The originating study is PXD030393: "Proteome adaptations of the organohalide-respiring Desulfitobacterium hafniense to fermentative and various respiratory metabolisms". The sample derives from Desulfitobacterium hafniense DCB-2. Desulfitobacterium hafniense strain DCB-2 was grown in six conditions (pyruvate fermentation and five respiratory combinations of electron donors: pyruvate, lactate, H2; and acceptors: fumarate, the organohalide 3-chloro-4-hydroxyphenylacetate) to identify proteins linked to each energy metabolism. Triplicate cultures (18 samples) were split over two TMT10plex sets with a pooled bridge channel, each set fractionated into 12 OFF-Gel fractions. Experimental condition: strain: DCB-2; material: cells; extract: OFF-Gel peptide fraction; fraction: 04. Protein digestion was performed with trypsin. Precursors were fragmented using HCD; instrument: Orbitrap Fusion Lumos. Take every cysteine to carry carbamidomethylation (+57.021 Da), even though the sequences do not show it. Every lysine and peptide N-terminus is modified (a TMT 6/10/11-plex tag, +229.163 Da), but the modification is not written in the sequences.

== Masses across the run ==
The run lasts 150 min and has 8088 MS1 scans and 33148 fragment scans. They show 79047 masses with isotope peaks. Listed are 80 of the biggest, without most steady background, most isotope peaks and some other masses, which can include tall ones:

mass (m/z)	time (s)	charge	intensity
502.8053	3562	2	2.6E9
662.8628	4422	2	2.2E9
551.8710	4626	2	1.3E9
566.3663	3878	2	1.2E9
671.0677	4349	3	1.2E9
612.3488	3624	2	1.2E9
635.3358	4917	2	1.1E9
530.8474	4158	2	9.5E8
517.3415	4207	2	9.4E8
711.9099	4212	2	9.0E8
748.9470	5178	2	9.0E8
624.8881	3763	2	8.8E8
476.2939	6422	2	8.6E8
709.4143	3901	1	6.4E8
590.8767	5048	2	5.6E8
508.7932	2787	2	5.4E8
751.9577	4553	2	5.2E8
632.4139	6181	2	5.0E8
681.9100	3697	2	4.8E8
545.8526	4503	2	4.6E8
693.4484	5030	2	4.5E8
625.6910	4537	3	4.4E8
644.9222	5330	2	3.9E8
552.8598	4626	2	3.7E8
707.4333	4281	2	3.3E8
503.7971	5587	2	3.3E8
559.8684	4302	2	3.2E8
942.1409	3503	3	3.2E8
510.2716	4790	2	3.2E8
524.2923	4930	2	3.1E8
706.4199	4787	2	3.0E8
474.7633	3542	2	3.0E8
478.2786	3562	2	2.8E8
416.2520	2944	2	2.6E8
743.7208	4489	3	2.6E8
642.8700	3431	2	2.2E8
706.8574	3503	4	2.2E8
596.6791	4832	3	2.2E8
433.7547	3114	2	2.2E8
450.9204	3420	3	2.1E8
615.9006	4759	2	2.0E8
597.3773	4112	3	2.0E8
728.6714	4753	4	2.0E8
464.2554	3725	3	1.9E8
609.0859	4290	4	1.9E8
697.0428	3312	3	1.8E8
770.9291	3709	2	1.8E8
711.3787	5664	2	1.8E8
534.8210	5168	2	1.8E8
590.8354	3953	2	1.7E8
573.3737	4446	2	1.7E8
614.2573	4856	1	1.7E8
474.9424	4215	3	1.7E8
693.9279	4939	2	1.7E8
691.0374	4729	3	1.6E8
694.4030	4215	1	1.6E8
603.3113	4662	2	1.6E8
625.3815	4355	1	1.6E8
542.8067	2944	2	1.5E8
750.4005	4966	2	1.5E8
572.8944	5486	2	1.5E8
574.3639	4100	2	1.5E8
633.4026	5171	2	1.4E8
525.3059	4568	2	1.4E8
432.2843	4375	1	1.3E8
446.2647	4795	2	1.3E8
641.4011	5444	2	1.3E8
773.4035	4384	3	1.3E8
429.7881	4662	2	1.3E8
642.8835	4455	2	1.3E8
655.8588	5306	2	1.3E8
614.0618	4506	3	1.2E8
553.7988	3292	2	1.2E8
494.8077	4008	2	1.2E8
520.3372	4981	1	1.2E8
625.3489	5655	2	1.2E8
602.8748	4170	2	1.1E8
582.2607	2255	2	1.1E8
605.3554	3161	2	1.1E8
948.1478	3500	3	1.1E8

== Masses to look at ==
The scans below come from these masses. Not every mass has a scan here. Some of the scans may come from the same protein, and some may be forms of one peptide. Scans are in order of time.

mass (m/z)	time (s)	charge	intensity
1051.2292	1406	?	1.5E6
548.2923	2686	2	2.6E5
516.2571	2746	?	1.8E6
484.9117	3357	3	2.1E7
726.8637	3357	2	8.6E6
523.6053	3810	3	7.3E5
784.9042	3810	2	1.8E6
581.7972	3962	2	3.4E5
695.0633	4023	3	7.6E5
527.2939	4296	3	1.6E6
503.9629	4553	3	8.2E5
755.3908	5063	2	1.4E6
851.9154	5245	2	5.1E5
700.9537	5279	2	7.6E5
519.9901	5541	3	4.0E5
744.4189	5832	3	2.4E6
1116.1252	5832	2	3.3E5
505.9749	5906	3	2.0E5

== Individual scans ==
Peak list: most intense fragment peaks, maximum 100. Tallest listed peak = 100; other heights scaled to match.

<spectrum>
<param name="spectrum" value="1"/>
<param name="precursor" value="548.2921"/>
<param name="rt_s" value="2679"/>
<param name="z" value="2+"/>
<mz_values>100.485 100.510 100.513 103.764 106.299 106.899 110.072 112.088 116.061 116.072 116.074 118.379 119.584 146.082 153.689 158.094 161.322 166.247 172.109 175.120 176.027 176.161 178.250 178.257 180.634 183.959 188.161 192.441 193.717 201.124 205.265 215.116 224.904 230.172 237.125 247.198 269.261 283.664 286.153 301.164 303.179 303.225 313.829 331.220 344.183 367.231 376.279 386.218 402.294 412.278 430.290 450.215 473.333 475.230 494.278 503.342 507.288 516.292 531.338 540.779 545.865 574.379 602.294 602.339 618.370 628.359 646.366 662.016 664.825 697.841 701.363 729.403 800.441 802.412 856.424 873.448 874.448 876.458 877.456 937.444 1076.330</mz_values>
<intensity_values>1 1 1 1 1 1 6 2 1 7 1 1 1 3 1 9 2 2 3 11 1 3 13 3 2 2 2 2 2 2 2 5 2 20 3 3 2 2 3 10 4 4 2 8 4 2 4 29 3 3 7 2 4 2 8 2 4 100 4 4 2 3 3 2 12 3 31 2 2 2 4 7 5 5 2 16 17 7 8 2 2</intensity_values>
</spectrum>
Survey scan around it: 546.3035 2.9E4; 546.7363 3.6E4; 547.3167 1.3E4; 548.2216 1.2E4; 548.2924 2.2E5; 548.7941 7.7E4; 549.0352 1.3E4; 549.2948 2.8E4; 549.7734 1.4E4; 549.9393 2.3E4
Hits:
1. TVTDM[Oxidation]AGR: 99%
Protein: Periplasmic binding protein (Dhaf_1544, B8FP69)
What each peak is: 112.088 [immonium R-17]; 158.094 [y1-17]; 175.120 [y1]; 215.116 [y2-17]; 230.172 [intact tag]; 286.153 [y3-17]; 303.179 [y3]; 303.225 [a1]; 331.220 [b1]; 386.218 [y4-64]; 402.294 [a2]; 412.278 [b2-18]; 430.290 [b2]; 450.215 [y4]; 503.342 [a3]; 516.292 [precursor-64(2+)]; 531.338 [b3]; 602.294 [y6-64]; 618.370 [a4]; 628.359 [b4-18]; 646.366 [b4]; 701.363 [y7-64]; 729.403 [b5-64]; 800.441 [b6-64]

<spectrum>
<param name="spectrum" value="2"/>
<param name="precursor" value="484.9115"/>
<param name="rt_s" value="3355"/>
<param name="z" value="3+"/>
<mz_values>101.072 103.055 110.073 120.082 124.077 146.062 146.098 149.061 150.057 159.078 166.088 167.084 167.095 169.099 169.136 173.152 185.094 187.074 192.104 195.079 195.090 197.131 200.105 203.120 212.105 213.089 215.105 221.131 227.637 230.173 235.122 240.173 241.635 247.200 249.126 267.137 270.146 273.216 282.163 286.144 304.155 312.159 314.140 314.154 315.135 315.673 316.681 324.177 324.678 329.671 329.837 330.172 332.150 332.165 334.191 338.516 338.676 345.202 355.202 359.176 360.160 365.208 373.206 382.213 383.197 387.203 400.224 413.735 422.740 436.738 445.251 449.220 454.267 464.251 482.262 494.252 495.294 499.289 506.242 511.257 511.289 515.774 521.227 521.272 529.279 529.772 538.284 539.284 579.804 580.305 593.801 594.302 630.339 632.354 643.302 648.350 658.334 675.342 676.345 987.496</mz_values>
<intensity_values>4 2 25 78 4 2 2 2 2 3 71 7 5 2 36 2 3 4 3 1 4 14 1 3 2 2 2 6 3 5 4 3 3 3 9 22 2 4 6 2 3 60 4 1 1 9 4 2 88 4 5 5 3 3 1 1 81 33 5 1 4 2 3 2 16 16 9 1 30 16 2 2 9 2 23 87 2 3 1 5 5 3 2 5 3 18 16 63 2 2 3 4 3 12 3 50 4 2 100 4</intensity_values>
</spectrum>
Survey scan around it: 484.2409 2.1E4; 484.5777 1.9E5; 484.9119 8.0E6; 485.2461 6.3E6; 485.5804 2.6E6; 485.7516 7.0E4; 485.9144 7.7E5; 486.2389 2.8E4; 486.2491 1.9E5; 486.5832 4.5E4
Hits:
1. DHGHPVDAQTF: 99%
Protein: Transcriptional regulator, MerR family (Dhaf_1962, B8FR87)
What each peak is: 101.072 [immonium Q]; 110.073 [immonium H]; 120.082 [immonium F]; 159.078 [internal DA-28]; 166.088 [y1]; 167.095 [internal HG-28]; 169.136 [internal PV-28]; 187.074 [internal DA]; 195.090 [internal HG]; 197.131 [internal PV]; 200.105 [internal AQ]; 215.105 [internal VD]; 230.173 [intact tag]; 235.122 [internal HP]; 241.635 [b2(2+)]; 249.126 [y2-18]; 267.137 [y2]; 270.146 [b3(2+)]; 286.144 [internal VDA]; 312.159 [internal PVD]; 315.135 [internal DAQ]; 329.671 [b4-18(2+)]; 332.150 [internal HGH]; 334.191 [internal HPV]; 338.676 [b4(2+)]; 345.202 [b1]; 383.197 [internal PVDA]; 387.203 [b5(2+)]; 436.738 [b6(2+)]; 449.220 [internal HPVD]; 454.267 [a2]; 464.251 [b2-18]; 482.262 [b2]; 494.252 [b7(2+)]; 511.257 [internal PVDAQ]; 511.289 [a3]; 521.272 [b3-18]; 529.772 [b8(2+)]; 539.284 [b3]; 593.801 [b9(2+)]; 594.302 [b9(2+) 13C]; 648.350 [a4]; 658.334 [b4-18]; 676.345 [b4]; 987.496 [b7]

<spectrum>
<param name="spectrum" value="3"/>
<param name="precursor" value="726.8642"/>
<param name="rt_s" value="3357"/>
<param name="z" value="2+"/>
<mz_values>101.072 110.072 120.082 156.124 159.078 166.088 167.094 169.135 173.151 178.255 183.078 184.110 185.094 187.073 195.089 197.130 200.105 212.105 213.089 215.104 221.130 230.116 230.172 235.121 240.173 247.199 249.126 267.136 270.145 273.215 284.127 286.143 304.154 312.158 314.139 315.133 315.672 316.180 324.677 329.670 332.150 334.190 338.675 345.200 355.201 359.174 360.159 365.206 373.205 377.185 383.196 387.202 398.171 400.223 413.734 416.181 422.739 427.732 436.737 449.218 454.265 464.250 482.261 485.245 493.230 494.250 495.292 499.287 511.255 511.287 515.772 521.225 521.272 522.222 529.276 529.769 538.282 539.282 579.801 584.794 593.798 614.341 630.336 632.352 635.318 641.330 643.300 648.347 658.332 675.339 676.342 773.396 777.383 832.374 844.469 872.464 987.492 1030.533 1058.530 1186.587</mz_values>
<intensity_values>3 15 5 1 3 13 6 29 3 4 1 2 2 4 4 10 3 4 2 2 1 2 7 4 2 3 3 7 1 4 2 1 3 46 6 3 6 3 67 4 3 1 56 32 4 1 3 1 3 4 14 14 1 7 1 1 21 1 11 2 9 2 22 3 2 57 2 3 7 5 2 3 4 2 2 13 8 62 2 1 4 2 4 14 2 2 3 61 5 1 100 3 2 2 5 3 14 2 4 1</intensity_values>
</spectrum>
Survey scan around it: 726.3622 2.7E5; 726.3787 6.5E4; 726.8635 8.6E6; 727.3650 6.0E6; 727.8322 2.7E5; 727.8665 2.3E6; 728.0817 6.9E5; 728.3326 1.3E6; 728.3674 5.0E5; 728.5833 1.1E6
Same neutral mass as scan 2, at another charge and at about the same time. Recurring here: that scan's b5(2+), b6(2+), b7, b7(2+), b8(2+), b9(2+), y1 and y2.
Hits:
1. DHGHPVDAQTF: 99%
Protein: Transcriptional regulator, MerR family (Dhaf_1962, B8FR87)
What each peak is: 101.072 [immonium Q]; 110.072 [immonium H]; 120.082 [immonium F]; 159.078 [internal DA-28]; 166.088 [y1]; 167.094 [internal HG-28]; 169.135 [internal PV-28]; 187.073 [internal DA]; 195.089 [internal HG]; 197.130 [internal PV]; 200.105 [internal AQ]; 212.105 [internal QT-18]; 215.104 [internal VD]; 230.116 [internal QT]; 230.172 [intact tag]; 235.121 [internal HP]; 249.126 [y2-18]; 267.136 [y2]; 286.143 [internal VDA]; 312.158 [internal PVD]; 315.133 [internal DAQ]; 332.150 [internal HGH]; 334.190 [internal HPV]; 345.200 [b1]; 377.185 [y3-18]; 383.196 [internal PVDA]; 387.202 [b5(2+)]; 416.181 [internal DAQT]; 427.732 [b6-18(2+)]; 436.737 [b6(2+)]; 449.218 [internal HPVD]; 454.265 [a2]; 464.250 [b2-18]; 482.261 [b2]; 485.245 [b7-18(2+)]; 494.250 [b7(2+)]; 511.255 [internal PVDAQ]; 511.287 [a3]; 521.272 [b3-18]; 529.769 [b8(2+)]; 539.282 [b3]; 584.794 [b9-18(2+)]; 593.798 [b9(2+)]; 635.318 [b10-18(2+)]; 648.347 [a4]; 658.332 [b4-18]; 676.342 [b4]; 773.396 [b5]; 777.383 [y7]; 844.469 [a6]; 872.464 [b6]; 987.492 [b7]; 1030.533 [a8]; 1058.530 [b8]; 1186.587 [b9]

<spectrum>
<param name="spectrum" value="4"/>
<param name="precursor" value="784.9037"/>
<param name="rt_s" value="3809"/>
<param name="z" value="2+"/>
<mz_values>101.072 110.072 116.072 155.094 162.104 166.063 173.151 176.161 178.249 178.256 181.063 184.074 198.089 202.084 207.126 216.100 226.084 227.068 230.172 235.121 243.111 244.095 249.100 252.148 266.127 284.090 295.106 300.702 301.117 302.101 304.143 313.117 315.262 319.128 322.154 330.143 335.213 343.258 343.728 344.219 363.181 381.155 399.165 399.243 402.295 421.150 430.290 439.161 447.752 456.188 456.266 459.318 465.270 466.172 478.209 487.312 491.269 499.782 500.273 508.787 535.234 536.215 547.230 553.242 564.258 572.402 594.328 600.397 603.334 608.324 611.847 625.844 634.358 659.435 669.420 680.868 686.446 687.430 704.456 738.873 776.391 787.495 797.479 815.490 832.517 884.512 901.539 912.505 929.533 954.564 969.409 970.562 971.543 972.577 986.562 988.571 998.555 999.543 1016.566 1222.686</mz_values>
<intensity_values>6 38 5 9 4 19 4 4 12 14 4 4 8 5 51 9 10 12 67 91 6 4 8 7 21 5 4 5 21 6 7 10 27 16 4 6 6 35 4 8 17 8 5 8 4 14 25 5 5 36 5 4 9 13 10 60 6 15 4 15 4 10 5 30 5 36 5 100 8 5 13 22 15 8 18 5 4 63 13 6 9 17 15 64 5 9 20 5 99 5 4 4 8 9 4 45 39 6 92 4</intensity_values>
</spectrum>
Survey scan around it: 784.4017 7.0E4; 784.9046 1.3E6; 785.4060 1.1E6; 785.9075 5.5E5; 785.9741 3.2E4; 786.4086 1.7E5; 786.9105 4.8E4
Hits:
1. ISGLSQNSPHQDG: 99%
Protein: Uncharacterized protein (Dhaf_3208, B8G1H5)
What each peak is: 101.072 [immonium Q]; 110.072 [immonium H]; 184.074 [internal NS-18]; 198.089 [internal SQ-18]; 202.084 [internal NS]; 207.126 [internal PH-28]; 216.100 [internal SQ]; 230.172 [intact tag]; 235.121 [internal PH]; 243.111 [internal QN]; 244.095 [internal QD]; 266.127 [internal HQ]; 301.117 [y3-18]; 302.101 [y3-17]; 304.143 [internal SPH-18]; 315.262 [a1]; 319.128 [y3]; 322.154 [internal SPH]; 330.143 [internal SQN]; 343.258 [b1]; 363.181 [internal PHQ]; 381.155 [internal HQD]; 402.295 [a2]; 430.290 [b2]; 439.161 [y4-17]; 456.188 [y4]; 459.318 [a3]; 478.209 [internal PHQD]; 487.312 [b3]; 535.234 [y5-18]; 536.215 [y5-17]; 553.242 [y5]; 572.402 [a4]; 600.397 [b4]; 625.844 [b10(2+)]; 659.435 [a5]; 669.420 [b5-18]; 680.868 [b11-18(2+)]; 687.430 [b5]; 738.873 [b12-17(2+)]; 776.391 [precursor-17(2+)]; 787.495 [a6]; 797.479 [b6-18]; 815.490 [b6]; 901.539 [a7]; 912.505 [b7-17]; 929.533 [b7]; 969.409 [y9]; 988.571 [a8]; 998.555 [b8-18]; 999.543 [b8-17]; 1016.566 [b8]

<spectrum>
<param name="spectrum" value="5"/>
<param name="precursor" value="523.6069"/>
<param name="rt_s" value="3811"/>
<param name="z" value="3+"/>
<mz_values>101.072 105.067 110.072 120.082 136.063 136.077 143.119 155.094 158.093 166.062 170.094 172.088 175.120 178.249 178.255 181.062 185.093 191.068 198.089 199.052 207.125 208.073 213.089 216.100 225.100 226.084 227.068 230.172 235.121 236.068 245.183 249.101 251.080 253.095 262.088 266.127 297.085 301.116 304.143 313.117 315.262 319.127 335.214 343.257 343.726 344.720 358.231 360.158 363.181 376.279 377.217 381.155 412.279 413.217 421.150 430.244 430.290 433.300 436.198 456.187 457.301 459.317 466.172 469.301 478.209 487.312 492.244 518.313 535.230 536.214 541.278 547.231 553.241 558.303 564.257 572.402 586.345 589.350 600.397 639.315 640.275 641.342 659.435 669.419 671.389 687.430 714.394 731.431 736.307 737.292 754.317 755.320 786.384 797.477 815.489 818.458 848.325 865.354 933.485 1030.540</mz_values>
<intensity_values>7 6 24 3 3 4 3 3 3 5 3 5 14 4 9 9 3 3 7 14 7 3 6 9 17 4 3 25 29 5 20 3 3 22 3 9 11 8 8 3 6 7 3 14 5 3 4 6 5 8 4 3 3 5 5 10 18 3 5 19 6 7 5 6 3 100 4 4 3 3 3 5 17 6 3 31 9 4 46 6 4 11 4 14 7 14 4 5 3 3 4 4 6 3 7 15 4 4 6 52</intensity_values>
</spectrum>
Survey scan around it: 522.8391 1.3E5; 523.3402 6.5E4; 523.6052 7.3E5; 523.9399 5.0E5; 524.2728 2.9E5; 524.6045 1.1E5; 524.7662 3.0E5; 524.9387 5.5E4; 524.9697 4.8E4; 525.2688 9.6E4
Same neutral mass as scan 4, at another charge and at about the same time. Shared peaks include that scan's b2, b3, b4, b5, b6, y3, y4 and y5.
Hits:
1. ISGLSQNSPHQDG: 99%
Protein: Uncharacterized protein (Dhaf_3208, B8G1H5)
What each peak is: 101.072 [immonium Q]; 110.072 [immonium H]; 191.068 [y2]; 230.172 [intact tag]; 301.116 [y3-18]; 315.262 [a1]; 319.127 [y3]; 343.257 [b1]; 363.181 [internal PHQ]; 381.155 [internal HQD]; 412.279 [b2-18]; 430.290 [b2]; 436.198 [internal NSPH]; 456.187 [y4]; 459.317 [a3]; 469.301 [b3-18]; 478.209 [internal PHQD]; 487.312 [b3]; 535.230 [y5-18]; 536.214 [y5-17]; 553.241 [y5]; 572.402 [a4]; 600.397 [b4]; 640.275 [y6]; 659.435 [a5]; 669.419 [b5-18]; 687.430 [b5]; 736.307 [y7-18]; 737.292 [y7-17]; 754.317 [y7]; 797.477 [b6-18]; 815.489 [b6]; 865.354 [y8-17]

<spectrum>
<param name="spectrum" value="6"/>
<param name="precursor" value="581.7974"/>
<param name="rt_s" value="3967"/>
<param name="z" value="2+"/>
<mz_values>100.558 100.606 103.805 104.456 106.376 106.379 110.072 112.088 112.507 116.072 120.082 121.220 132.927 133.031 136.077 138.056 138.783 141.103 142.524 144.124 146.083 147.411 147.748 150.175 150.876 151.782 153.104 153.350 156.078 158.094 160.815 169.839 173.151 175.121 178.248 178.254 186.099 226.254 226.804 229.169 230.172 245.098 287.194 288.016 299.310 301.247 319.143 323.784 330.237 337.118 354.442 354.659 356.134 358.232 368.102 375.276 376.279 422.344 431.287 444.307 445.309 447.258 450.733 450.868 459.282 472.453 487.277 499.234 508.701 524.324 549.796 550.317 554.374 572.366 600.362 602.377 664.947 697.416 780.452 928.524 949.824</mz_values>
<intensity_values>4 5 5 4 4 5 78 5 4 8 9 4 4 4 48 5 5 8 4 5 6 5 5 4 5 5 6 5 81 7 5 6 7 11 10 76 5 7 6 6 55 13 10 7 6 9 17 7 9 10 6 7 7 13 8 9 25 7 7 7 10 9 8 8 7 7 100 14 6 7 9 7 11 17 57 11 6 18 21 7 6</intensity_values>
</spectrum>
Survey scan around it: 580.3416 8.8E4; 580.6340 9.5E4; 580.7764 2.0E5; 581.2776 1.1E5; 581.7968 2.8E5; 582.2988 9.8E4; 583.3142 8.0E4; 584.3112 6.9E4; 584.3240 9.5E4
Hits:
1. GAEIPM[Oxidation]YH: 98%
Protein: Nitrogen regulatory protein P-II (Dhaf_1144, B8G0Y8)
What each peak is: 110.072 [immonium H]; 136.077 [immonium Y]; 156.078 [y1]; 230.172 [intact tag]; 245.098 [internal PM[Oxidation]]; 287.194 [b1]; 319.143 [y2]; 330.237 [a2]; 358.232 [b2]; 459.282 [a3]; 487.277 [b3]; 499.234 [y4-64]; 549.796 [precursor-64(2+)]; 572.366 [a4]; 600.362 [b4]; 697.416 [b5]; 780.452 [b6-64]

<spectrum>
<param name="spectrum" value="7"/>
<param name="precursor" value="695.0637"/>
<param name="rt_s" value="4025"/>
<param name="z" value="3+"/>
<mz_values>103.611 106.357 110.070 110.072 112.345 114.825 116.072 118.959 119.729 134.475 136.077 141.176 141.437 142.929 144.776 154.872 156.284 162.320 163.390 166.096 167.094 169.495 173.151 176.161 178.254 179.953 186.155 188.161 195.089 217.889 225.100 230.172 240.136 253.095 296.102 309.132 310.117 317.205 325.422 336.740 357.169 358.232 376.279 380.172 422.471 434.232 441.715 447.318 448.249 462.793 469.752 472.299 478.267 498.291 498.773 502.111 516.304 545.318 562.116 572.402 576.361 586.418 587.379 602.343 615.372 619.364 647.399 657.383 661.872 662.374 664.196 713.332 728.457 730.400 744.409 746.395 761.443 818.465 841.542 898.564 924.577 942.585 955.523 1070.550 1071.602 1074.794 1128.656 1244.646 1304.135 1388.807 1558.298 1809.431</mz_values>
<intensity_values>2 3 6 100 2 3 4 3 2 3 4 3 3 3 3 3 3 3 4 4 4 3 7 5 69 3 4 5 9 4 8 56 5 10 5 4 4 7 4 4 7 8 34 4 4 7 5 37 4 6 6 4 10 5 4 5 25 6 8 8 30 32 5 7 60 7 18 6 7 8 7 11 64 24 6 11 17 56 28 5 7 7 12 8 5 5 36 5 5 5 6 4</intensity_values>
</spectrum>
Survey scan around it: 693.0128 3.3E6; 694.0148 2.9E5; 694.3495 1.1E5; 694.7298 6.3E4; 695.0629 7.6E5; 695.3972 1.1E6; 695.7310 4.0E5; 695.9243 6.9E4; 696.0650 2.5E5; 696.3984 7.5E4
Hits:
1. QGTVIITADHGNAEAK: 99%
Protein: 2,3-bisphosphoglycerate-independent phosphoglycerate mutase (gpmI, B8FXW0)
What each peak is: 110.072 [immonium H]; 167.094 [internal HG-28]; 195.089 [internal HG]; 225.100 [internal DH-28]; 230.172 [intact tag]; 253.095 [internal DH]; 309.132 [internal HGN]; 310.117 [internal DHG]; 358.232 [b1]; 376.279 [y1]; 380.172 [internal HGNA]; 447.318 [y2]; 469.752 [y7-17(2+)]; 478.267 [y7(2+)]; 498.291 [b3-18]; 516.304 [b3]; 576.361 [y3]; 587.379 [a4]; 615.372 [b4]; 647.399 [y4]; 661.872 [b11(2+)]; 662.374 [b11(2+) 13C]; 728.457 [b5]; 744.409 [y5-17]; 761.443 [y5]; 818.465 [y6]; 841.542 [b6]; 924.577 [b7-18]; 942.585 [b7]; 955.523 [y7]; 1070.550 [y8]; 1128.656 [b9]

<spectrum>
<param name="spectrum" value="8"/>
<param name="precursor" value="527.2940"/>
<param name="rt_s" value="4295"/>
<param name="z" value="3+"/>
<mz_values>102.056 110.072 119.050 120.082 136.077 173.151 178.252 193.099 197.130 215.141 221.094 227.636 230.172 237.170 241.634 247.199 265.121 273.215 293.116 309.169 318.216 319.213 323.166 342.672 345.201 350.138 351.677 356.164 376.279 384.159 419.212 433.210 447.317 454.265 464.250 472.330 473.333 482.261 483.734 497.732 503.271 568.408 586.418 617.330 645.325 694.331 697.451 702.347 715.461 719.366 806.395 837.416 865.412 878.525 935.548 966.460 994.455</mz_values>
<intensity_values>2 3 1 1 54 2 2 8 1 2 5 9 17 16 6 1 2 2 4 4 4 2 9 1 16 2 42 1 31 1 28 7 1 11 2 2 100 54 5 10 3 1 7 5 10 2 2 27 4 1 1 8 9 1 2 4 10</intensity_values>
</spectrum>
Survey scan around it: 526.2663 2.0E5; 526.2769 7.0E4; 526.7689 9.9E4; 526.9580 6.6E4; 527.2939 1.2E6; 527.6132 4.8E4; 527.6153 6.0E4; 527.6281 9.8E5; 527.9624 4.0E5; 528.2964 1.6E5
Hits:
1. DHYGYELPK: 99%
Protein: Transcriptional regulator, MerR family (Dhaf_1962, B8FR87)
What each peak is: 102.056 [immonium E]; 110.072 [immonium H]; 136.077 [immonium Y]; 193.099 [internal YG-28]; 221.094 [internal YG]; 230.172 [intact tag]; 237.170 [y2(2+)]; 241.634 [b2(2+)]; 265.121 [internal YE-28]; 293.116 [internal YE]; 323.166 [b3(2+)]; 342.672 [b4-18(2+)]; 345.201 [b1]; 350.138 [internal GYE]; 351.677 [b4(2+)]; 376.279 [y1]; 384.159 [internal YGY]; 433.210 [b5(2+)]; 454.265 [a2]; 464.250 [b2-18]; 473.333 [y2]; 482.261 [b2]; 497.732 [b6(2+)]; 568.408 [y3-18]; 586.418 [y3]; 617.330 [a3]; 645.325 [b3]; 697.451 [y4-18]; 702.347 [b4]; 715.461 [y4]; 837.416 [a5]; 865.412 [b5]; 878.525 [y5]; 935.548 [y6]; 966.460 [a6]; 994.455 [b6]

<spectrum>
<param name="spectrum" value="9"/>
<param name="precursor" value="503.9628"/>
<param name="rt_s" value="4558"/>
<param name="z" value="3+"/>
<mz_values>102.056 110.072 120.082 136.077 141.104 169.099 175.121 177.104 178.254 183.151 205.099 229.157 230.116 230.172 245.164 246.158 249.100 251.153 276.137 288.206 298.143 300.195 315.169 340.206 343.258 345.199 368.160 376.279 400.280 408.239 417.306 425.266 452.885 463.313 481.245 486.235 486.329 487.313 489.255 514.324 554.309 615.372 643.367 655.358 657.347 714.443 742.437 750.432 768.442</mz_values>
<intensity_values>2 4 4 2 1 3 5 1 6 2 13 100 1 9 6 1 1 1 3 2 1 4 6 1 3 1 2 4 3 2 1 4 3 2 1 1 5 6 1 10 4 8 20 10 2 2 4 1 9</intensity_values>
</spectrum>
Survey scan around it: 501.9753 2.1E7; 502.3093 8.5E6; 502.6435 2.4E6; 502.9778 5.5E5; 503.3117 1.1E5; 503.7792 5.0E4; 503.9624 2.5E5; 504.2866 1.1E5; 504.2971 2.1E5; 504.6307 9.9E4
Hits:
1. IGNEVLTEHIR: 99%
Protein: Uncharacterized protein (Dhaf_3409, B8FPJ5)
What each peak is: 102.056 [immonium E]; 110.072 [immonium H]; 175.121 [y1]; 230.172 [intact tag]; 288.206 [y2]; 343.258 [b1]; 368.160 [internal TEH]; 400.280 [b2]; 408.239 [y3-17]; 425.266 [y3]; 481.245 [internal LTEH]; 486.329 [a3]; 514.324 [b3]; 554.309 [y4]; 615.372 [a4]; 643.367 [b4]; 655.358 [y5]; 714.443 [a5]; 742.437 [b5]; 750.432 [y6-18]; 768.442 [y6]

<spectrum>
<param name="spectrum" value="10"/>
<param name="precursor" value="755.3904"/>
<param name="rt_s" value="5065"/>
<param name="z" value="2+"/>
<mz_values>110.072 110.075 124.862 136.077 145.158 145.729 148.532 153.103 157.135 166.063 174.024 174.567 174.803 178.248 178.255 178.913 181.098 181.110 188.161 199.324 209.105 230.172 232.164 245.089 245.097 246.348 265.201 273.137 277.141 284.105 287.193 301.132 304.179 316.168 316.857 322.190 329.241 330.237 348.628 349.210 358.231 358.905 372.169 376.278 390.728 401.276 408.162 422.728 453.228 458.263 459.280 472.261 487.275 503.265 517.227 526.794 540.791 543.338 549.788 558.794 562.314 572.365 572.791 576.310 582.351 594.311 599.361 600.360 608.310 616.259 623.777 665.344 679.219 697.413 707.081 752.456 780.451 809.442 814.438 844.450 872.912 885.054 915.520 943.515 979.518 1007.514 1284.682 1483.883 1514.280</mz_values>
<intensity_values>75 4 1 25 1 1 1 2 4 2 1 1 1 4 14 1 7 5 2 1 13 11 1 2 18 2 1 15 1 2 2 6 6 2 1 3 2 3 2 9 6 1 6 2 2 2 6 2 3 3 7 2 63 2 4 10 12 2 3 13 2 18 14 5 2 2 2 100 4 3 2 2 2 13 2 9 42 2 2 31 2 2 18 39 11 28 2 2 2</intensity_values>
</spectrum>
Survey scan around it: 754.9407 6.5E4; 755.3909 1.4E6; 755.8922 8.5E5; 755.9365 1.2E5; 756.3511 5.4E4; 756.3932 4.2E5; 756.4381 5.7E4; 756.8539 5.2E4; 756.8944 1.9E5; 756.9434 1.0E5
Relative to scan 6, this peptide measures about 347.19 Da heavier. The peaks in common include scan 6's b1, b2, b3, b4 and b5. Shifted by that mass: that scan's y1 to 503.265 (y4 here).
Hits:
1. GAEIPM[Oxidation]YHAIY: 99%
Protein: Nitrogen regulatory protein P-II (Dhaf_1144, B8G0Y8)
What each peak is: 110.072 [immonium H]; 136.077 [immonium Y]; 181.110 [internal HA-28]; 209.105 [internal HA]; 230.172 [intact tag]; 245.097 [internal PM[Oxidation]]; 273.137 [internal YH-28]; 287.193 [b1]; 301.132 [internal YH]; 322.190 [internal HAI]; 330.237 [a2]; 358.231 [b2]; 372.169 [internal YHA]; 408.162 [internal PM[Oxidation]Y]; 459.280 [a3]; 487.275 [b3]; 503.265 [y4]; 572.365 [a4]; 572.791 [b8(2+)]; 582.351 [b4-18]; 600.360 [b4]; 608.310 [b9(2+)]; 616.259 [internal PM[Oxidation]YHA]; 697.413 [b5]; 780.451 [b6-64]; 844.450 [b6]; 943.515 [b7-64]; 979.518 [a7]; 1007.514 [b7]

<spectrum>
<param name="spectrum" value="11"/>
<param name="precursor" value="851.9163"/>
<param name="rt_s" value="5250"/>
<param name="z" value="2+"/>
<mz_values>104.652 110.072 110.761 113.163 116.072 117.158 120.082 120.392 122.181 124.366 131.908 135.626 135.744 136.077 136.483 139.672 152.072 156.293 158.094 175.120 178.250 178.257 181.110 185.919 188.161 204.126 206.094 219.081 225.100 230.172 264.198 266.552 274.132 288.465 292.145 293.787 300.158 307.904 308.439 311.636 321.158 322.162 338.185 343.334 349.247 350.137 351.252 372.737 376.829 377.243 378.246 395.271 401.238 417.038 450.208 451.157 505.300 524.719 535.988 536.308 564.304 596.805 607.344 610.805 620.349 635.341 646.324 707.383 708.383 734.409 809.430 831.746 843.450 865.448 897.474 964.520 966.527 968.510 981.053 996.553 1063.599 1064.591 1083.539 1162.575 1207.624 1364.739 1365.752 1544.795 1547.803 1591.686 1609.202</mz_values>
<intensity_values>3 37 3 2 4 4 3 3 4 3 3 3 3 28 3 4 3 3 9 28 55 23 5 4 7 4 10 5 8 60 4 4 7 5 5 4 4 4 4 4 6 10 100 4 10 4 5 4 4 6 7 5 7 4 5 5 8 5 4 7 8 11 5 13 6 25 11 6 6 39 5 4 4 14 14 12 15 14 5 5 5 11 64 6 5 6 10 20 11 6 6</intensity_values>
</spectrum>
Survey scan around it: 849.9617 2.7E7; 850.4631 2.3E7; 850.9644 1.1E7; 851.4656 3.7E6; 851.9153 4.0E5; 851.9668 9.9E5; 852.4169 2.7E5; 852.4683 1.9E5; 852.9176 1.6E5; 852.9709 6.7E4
Hits:
1. GNYAVYADHAM[Oxidation]VF: 99%
Protein: DUF4309 domain-containing protein (Dhaf_2143, B8FS39)
What each peak is: 110.072 [immonium H]; 120.082 [immonium F]; 136.077 [immonium Y]; 230.172 [intact tag]; 350.137 [internal YAD]; 401.238 [b2]; 536.308 [a3]; 564.304 [b3]; 607.344 [a4]; 610.805 [b9(2+)]; 635.341 [b4]; 646.324 [b10(2+)]; 734.409 [b5]; 897.474 [b6]; 968.510 [b7]; 1083.539 [b8]

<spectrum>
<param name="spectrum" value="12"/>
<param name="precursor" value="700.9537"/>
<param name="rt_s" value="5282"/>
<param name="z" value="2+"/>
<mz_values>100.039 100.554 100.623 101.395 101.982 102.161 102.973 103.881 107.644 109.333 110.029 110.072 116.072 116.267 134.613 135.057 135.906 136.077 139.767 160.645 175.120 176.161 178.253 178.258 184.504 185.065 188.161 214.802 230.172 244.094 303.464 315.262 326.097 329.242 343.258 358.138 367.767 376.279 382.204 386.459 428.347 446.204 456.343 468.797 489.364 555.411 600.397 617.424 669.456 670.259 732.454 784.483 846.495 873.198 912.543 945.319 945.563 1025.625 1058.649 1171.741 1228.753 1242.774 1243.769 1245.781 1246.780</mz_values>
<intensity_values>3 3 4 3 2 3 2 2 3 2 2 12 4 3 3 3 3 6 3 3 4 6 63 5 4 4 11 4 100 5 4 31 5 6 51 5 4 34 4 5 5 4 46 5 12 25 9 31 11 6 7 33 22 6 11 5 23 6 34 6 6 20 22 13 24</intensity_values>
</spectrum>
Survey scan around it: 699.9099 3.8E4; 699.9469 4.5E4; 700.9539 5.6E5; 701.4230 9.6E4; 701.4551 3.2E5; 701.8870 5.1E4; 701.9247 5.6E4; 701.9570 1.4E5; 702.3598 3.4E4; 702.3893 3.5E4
Hits:
1. ILVNDQLK: 99%
Protein: 2,3-bisphosphoglycerate-independent phosphoglycerate mutase (gpmI, B8FXW0)
What each peak is: 230.172 [intact tag]; 244.094 [internal DQ]; 315.262 [a1]; 343.258 [b1]; 358.138 [internal NDQ]; 376.279 [y1]; 428.347 [a2]; 456.343 [b2]; 489.364 [y2]; 555.411 [b3]; 600.397 [y3-17]; 617.424 [y3]; 669.456 [b4]; 732.454 [y4]; 784.483 [b5]; 846.495 [y5]; 912.543 [b6]; 945.563 [y6]; 1025.625 [b7]; 1058.649 [y7]

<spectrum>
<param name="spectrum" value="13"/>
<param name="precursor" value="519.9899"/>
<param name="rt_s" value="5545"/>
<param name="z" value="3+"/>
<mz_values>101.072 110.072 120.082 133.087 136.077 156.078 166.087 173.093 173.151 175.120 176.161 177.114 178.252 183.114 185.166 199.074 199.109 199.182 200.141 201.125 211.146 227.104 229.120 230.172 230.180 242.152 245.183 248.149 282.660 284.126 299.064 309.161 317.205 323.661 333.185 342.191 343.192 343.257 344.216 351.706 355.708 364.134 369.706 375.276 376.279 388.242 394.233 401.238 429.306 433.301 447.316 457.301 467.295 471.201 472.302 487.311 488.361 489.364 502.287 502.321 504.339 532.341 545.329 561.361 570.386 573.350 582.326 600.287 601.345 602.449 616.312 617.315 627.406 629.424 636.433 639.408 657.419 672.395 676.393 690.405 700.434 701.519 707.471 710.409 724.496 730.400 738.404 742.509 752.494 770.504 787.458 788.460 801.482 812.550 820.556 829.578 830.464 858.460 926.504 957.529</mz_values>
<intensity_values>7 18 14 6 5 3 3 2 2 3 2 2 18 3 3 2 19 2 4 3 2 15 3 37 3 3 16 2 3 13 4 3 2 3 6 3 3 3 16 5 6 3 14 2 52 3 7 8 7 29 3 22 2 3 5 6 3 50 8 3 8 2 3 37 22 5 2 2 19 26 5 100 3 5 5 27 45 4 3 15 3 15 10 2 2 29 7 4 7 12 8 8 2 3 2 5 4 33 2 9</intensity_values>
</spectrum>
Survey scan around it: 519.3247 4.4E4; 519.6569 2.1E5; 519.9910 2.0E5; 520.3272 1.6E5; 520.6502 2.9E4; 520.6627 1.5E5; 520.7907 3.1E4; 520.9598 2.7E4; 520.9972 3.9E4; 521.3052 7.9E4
Hits:
1. IEEHLAFLK: 99%
Protein: Transcriptional regulator, MerR family (Dhaf_1962, B8FR87)
What each peak is: 110.072 [immonium H]; 120.082 [immonium F]; 230.172 [intact tag]; 245.183 [y2(2+)]; 343.257 [b1]; 369.706 [b4(2+)]; 376.279 [y1]; 472.302 [b2]; 489.364 [y2]; 573.350 [a3]; 601.345 [b3]; 636.433 [y3]; 707.471 [y4]; 710.409 [a4]; 738.404 [b4]; 820.556 [y5]

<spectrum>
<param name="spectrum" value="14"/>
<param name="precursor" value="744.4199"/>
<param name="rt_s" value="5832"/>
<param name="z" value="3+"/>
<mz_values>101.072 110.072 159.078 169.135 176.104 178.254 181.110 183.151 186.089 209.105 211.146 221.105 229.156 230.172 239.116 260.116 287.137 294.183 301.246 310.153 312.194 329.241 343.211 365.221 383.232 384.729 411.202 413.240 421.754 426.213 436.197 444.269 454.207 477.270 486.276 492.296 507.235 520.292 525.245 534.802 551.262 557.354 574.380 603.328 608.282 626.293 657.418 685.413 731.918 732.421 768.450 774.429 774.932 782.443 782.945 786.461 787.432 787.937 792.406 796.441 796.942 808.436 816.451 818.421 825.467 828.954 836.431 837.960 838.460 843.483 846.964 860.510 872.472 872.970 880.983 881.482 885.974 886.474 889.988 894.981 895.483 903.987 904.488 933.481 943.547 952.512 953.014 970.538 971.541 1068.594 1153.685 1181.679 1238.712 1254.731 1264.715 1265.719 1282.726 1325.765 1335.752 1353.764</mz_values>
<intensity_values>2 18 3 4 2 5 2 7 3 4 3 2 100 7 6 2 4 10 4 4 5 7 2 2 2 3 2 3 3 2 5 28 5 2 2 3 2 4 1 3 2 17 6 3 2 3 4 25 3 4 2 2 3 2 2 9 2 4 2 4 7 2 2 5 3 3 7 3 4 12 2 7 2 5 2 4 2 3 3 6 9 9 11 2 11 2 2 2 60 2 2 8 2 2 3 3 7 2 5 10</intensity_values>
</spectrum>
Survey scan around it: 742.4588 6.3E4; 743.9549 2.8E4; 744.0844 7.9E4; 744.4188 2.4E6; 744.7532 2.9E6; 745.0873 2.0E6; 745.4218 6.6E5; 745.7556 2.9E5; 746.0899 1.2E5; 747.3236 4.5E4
Hits:
1. VDLQTGQPLTAHTTNPVPL: 99%
Protein: 2,3-bisphosphoglycerate-independent phosphoglycerate mutase (gpmI, B8FXW0)
What each peak is: 101.072 [immonium Q]; 110.072 [immonium H]; 159.078 [internal TG]; 181.110 [internal AH-28]; 186.089 [internal GQ]; 209.105 [internal AH]; 211.146 [y2-18]; 221.105 [internal HT-18]; 229.156 [y2]; 230.172 [intact tag]; 239.116 [internal HT]; 287.137 [internal QTG]; 294.183 [internal PVP]; 301.246 [a1]; 310.153 [internal TAH]; 312.194 [internal PLT]; 329.241 [b1]; 383.232 [internal PLTA]; 411.202 [internal TAHT]; 444.269 [b2]; 454.207 [internal HTTN]; 520.292 [internal PLTAH]; 557.354 [b3]; 657.418 [a4]; 685.413 [b4]; 768.450 [b5-18]; 786.461 [b5]; 787.432 [b13-18(2+)]; 796.441 [b13(2+)]; 796.942 [b13(2+) 13C]; 825.467 [b6-18]; 843.483 [b6]; 846.964 [b14(2+)]; 885.974 [y17-17(2+)]; 886.474 [y17-17(2+) 13C]; 894.981 [b15-18(2+)]; 895.483 [b15-18(2+) 13C]; 903.987 [b15(2+)]; 904.488 [b15(2+) 13C]; 943.547 [a7]; 952.512 [b16(2+)]; 953.014 [b16(2+) 13C]; 971.541 [b7]; 1068.594 [b8]; 1153.685 [a9]; 1181.679 [b9]; 1254.731 [a10]; 1264.715 [b10-18]; 1265.719 [b10-18 13C]; 1282.726 [b10]; 1325.765 [a11]; 1335.752 [b11-18]; 1353.764 [b11]

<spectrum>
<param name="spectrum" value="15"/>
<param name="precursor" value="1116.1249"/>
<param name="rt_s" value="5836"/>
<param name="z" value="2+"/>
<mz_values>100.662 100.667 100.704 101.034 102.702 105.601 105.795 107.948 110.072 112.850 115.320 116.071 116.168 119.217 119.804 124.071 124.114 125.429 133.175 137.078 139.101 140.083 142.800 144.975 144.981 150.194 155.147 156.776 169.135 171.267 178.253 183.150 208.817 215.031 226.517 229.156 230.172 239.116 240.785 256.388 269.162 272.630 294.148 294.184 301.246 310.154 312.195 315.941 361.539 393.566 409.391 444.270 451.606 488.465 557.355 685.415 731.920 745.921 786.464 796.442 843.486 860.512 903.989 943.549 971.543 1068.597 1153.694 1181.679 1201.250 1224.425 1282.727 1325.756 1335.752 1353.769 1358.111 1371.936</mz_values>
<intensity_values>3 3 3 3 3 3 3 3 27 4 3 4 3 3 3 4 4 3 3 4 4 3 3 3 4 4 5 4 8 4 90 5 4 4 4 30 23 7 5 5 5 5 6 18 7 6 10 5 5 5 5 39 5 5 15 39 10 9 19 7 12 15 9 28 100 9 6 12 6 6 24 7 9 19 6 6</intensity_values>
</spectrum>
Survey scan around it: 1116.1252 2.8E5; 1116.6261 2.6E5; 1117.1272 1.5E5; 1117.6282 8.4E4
Same neutral mass as scan 14, in a different charge state and at about the same time. The peaks in common include scan 14's b7, b8, b9, b10, b11, b13(2+), b15(2+) and y2.
Hits:
1. VDLQTGQPLTAHTTNPVPL: 99%
Protein: 2,3-bisphosphoglycerate-independent phosphoglycerate mutase (gpmI, B8FXW0)
What each peak is: 110.072 [immonium H]; 229.156 [y2]; 230.172 [intact tag]; 239.116 [internal HT]; 294.184 [internal PVP]; 301.246 [a1]; 310.154 [internal TAH]; 312.195 [internal PLT]; 444.270 [b2]; 557.355 [b3]; 685.415 [b4]; 745.921 [b12(2+)]; 786.464 [b5]; 796.442 [b13(2+)]; 843.486 [b6]; 903.989 [b15(2+)]; 943.549 [a7]; 971.543 [b7]; 1068.597 [b8]; 1153.694 [a9]; 1181.679 [b9]; 1282.727 [b10]; 1335.752 [b11-18]; 1353.769 [b11]

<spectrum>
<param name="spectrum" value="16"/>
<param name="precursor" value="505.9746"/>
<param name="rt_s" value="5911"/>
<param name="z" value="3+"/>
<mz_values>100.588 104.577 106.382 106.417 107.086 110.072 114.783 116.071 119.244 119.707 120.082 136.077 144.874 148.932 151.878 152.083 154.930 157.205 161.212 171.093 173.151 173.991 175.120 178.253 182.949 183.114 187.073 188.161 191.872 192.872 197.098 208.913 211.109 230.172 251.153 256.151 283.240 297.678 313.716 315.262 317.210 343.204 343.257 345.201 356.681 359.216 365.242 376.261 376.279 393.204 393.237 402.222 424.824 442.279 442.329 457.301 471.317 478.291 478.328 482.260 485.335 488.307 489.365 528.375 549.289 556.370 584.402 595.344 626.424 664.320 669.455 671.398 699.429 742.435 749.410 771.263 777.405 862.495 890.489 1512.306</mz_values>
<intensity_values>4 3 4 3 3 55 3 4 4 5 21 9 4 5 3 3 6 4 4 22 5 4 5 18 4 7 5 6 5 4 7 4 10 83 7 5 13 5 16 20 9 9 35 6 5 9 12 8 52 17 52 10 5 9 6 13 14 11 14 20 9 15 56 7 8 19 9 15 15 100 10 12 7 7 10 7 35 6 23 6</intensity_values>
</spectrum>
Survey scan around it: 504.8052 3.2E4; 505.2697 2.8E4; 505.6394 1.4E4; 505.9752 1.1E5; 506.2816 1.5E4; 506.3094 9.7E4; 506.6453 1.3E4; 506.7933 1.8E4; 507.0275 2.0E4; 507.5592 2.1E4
Hits:
1. GDFDLLHLK: 99%
Protein: protein adenylyltransferase (Dhaf_1130, B8FZW6)
What each peak is: 110.072 [immonium H]; 120.082 [immonium F]; 230.172 [intact tag]; 313.716 [y3(2+)]; 376.279 [y1]; 402.222 [b2]; 489.365 [y2]; 549.289 [b3]; 626.424 [y3]; 664.320 [b4]; 749.410 [a5]; 777.405 [b5]; 862.495 [a6]; 890.489 [b6]

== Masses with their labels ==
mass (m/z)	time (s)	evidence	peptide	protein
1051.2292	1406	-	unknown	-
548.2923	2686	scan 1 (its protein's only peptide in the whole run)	TVTDM[Oxidation]AGR	Periplasmic binding protein (B8FP69) (rests on one peptide)
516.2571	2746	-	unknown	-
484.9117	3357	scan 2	DHGHPVDAQTF	Transcriptional regulator, MerR family (B8FR87)
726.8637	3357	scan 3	DHGHPVDAQTF	Transcriptional regulator, MerR family (B8FR87)
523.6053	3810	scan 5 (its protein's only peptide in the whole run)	ISGLSQNSPHQDG	Uncharacterized protein (B8G1H5) (rests on one peptide)
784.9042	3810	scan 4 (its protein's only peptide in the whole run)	ISGLSQNSPHQDG	Uncharacterized protein (B8G1H5) (rests on one peptide)
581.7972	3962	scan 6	GAEIPM[Oxidation]YH	Nitrogen regulatory protein P-II (B8G0Y8)
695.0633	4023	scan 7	QGTVIITADHGNAEAK	gpmI
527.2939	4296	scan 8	DHYGYELPK	Transcriptional regulator, MerR family (B8FR87)
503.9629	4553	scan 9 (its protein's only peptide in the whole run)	IGNEVLTEHIR	Uncharacterized protein (B8FPJ5) (rests on one peptide)
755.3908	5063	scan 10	GAEIPM[Oxidation]YHAIY	Nitrogen regulatory protein P-II (B8G0Y8)
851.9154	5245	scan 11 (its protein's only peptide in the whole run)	GNYAVYADHAM[Oxidation]VF	DUF4309 domain-containing protein (B8FS39) (rests on one peptide)
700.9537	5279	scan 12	ILVNDQLK	gpmI
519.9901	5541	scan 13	IEEHLAFLK	Transcriptional regulator, MerR family (B8FR87)
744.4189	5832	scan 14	VDLQTGQPLTAHTTNPVPL	gpmI
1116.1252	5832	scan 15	VDLQTGQPLTAHTTNPVPL	gpmI
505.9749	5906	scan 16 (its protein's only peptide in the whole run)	GDFDLLHLK	protein adenylyltransferase (B8FZW6) (rests on one peptide)

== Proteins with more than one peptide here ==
- Scans 2, 3, 8 and 13: 3 peptides of Transcriptional regulator, MerR family (Dhaf_1962, B8FR87). These scans cover residues 141-149 and 191-210 of its 250 residues.
- Scans 6 and 10: 2 peptides of Nitrogen regulatory protein P-II (Dhaf_1144, B8G0Y8). These scans cover residues 117-127 of its 221 residues.
- Scans 7, 12, 14 and 15: 3 peptides of 2,3-bisphosphoglycerate-independent phosphoglycerate mutase (gpmI, B8FXW0). These scans cover residues 433-475 of its 511 residues.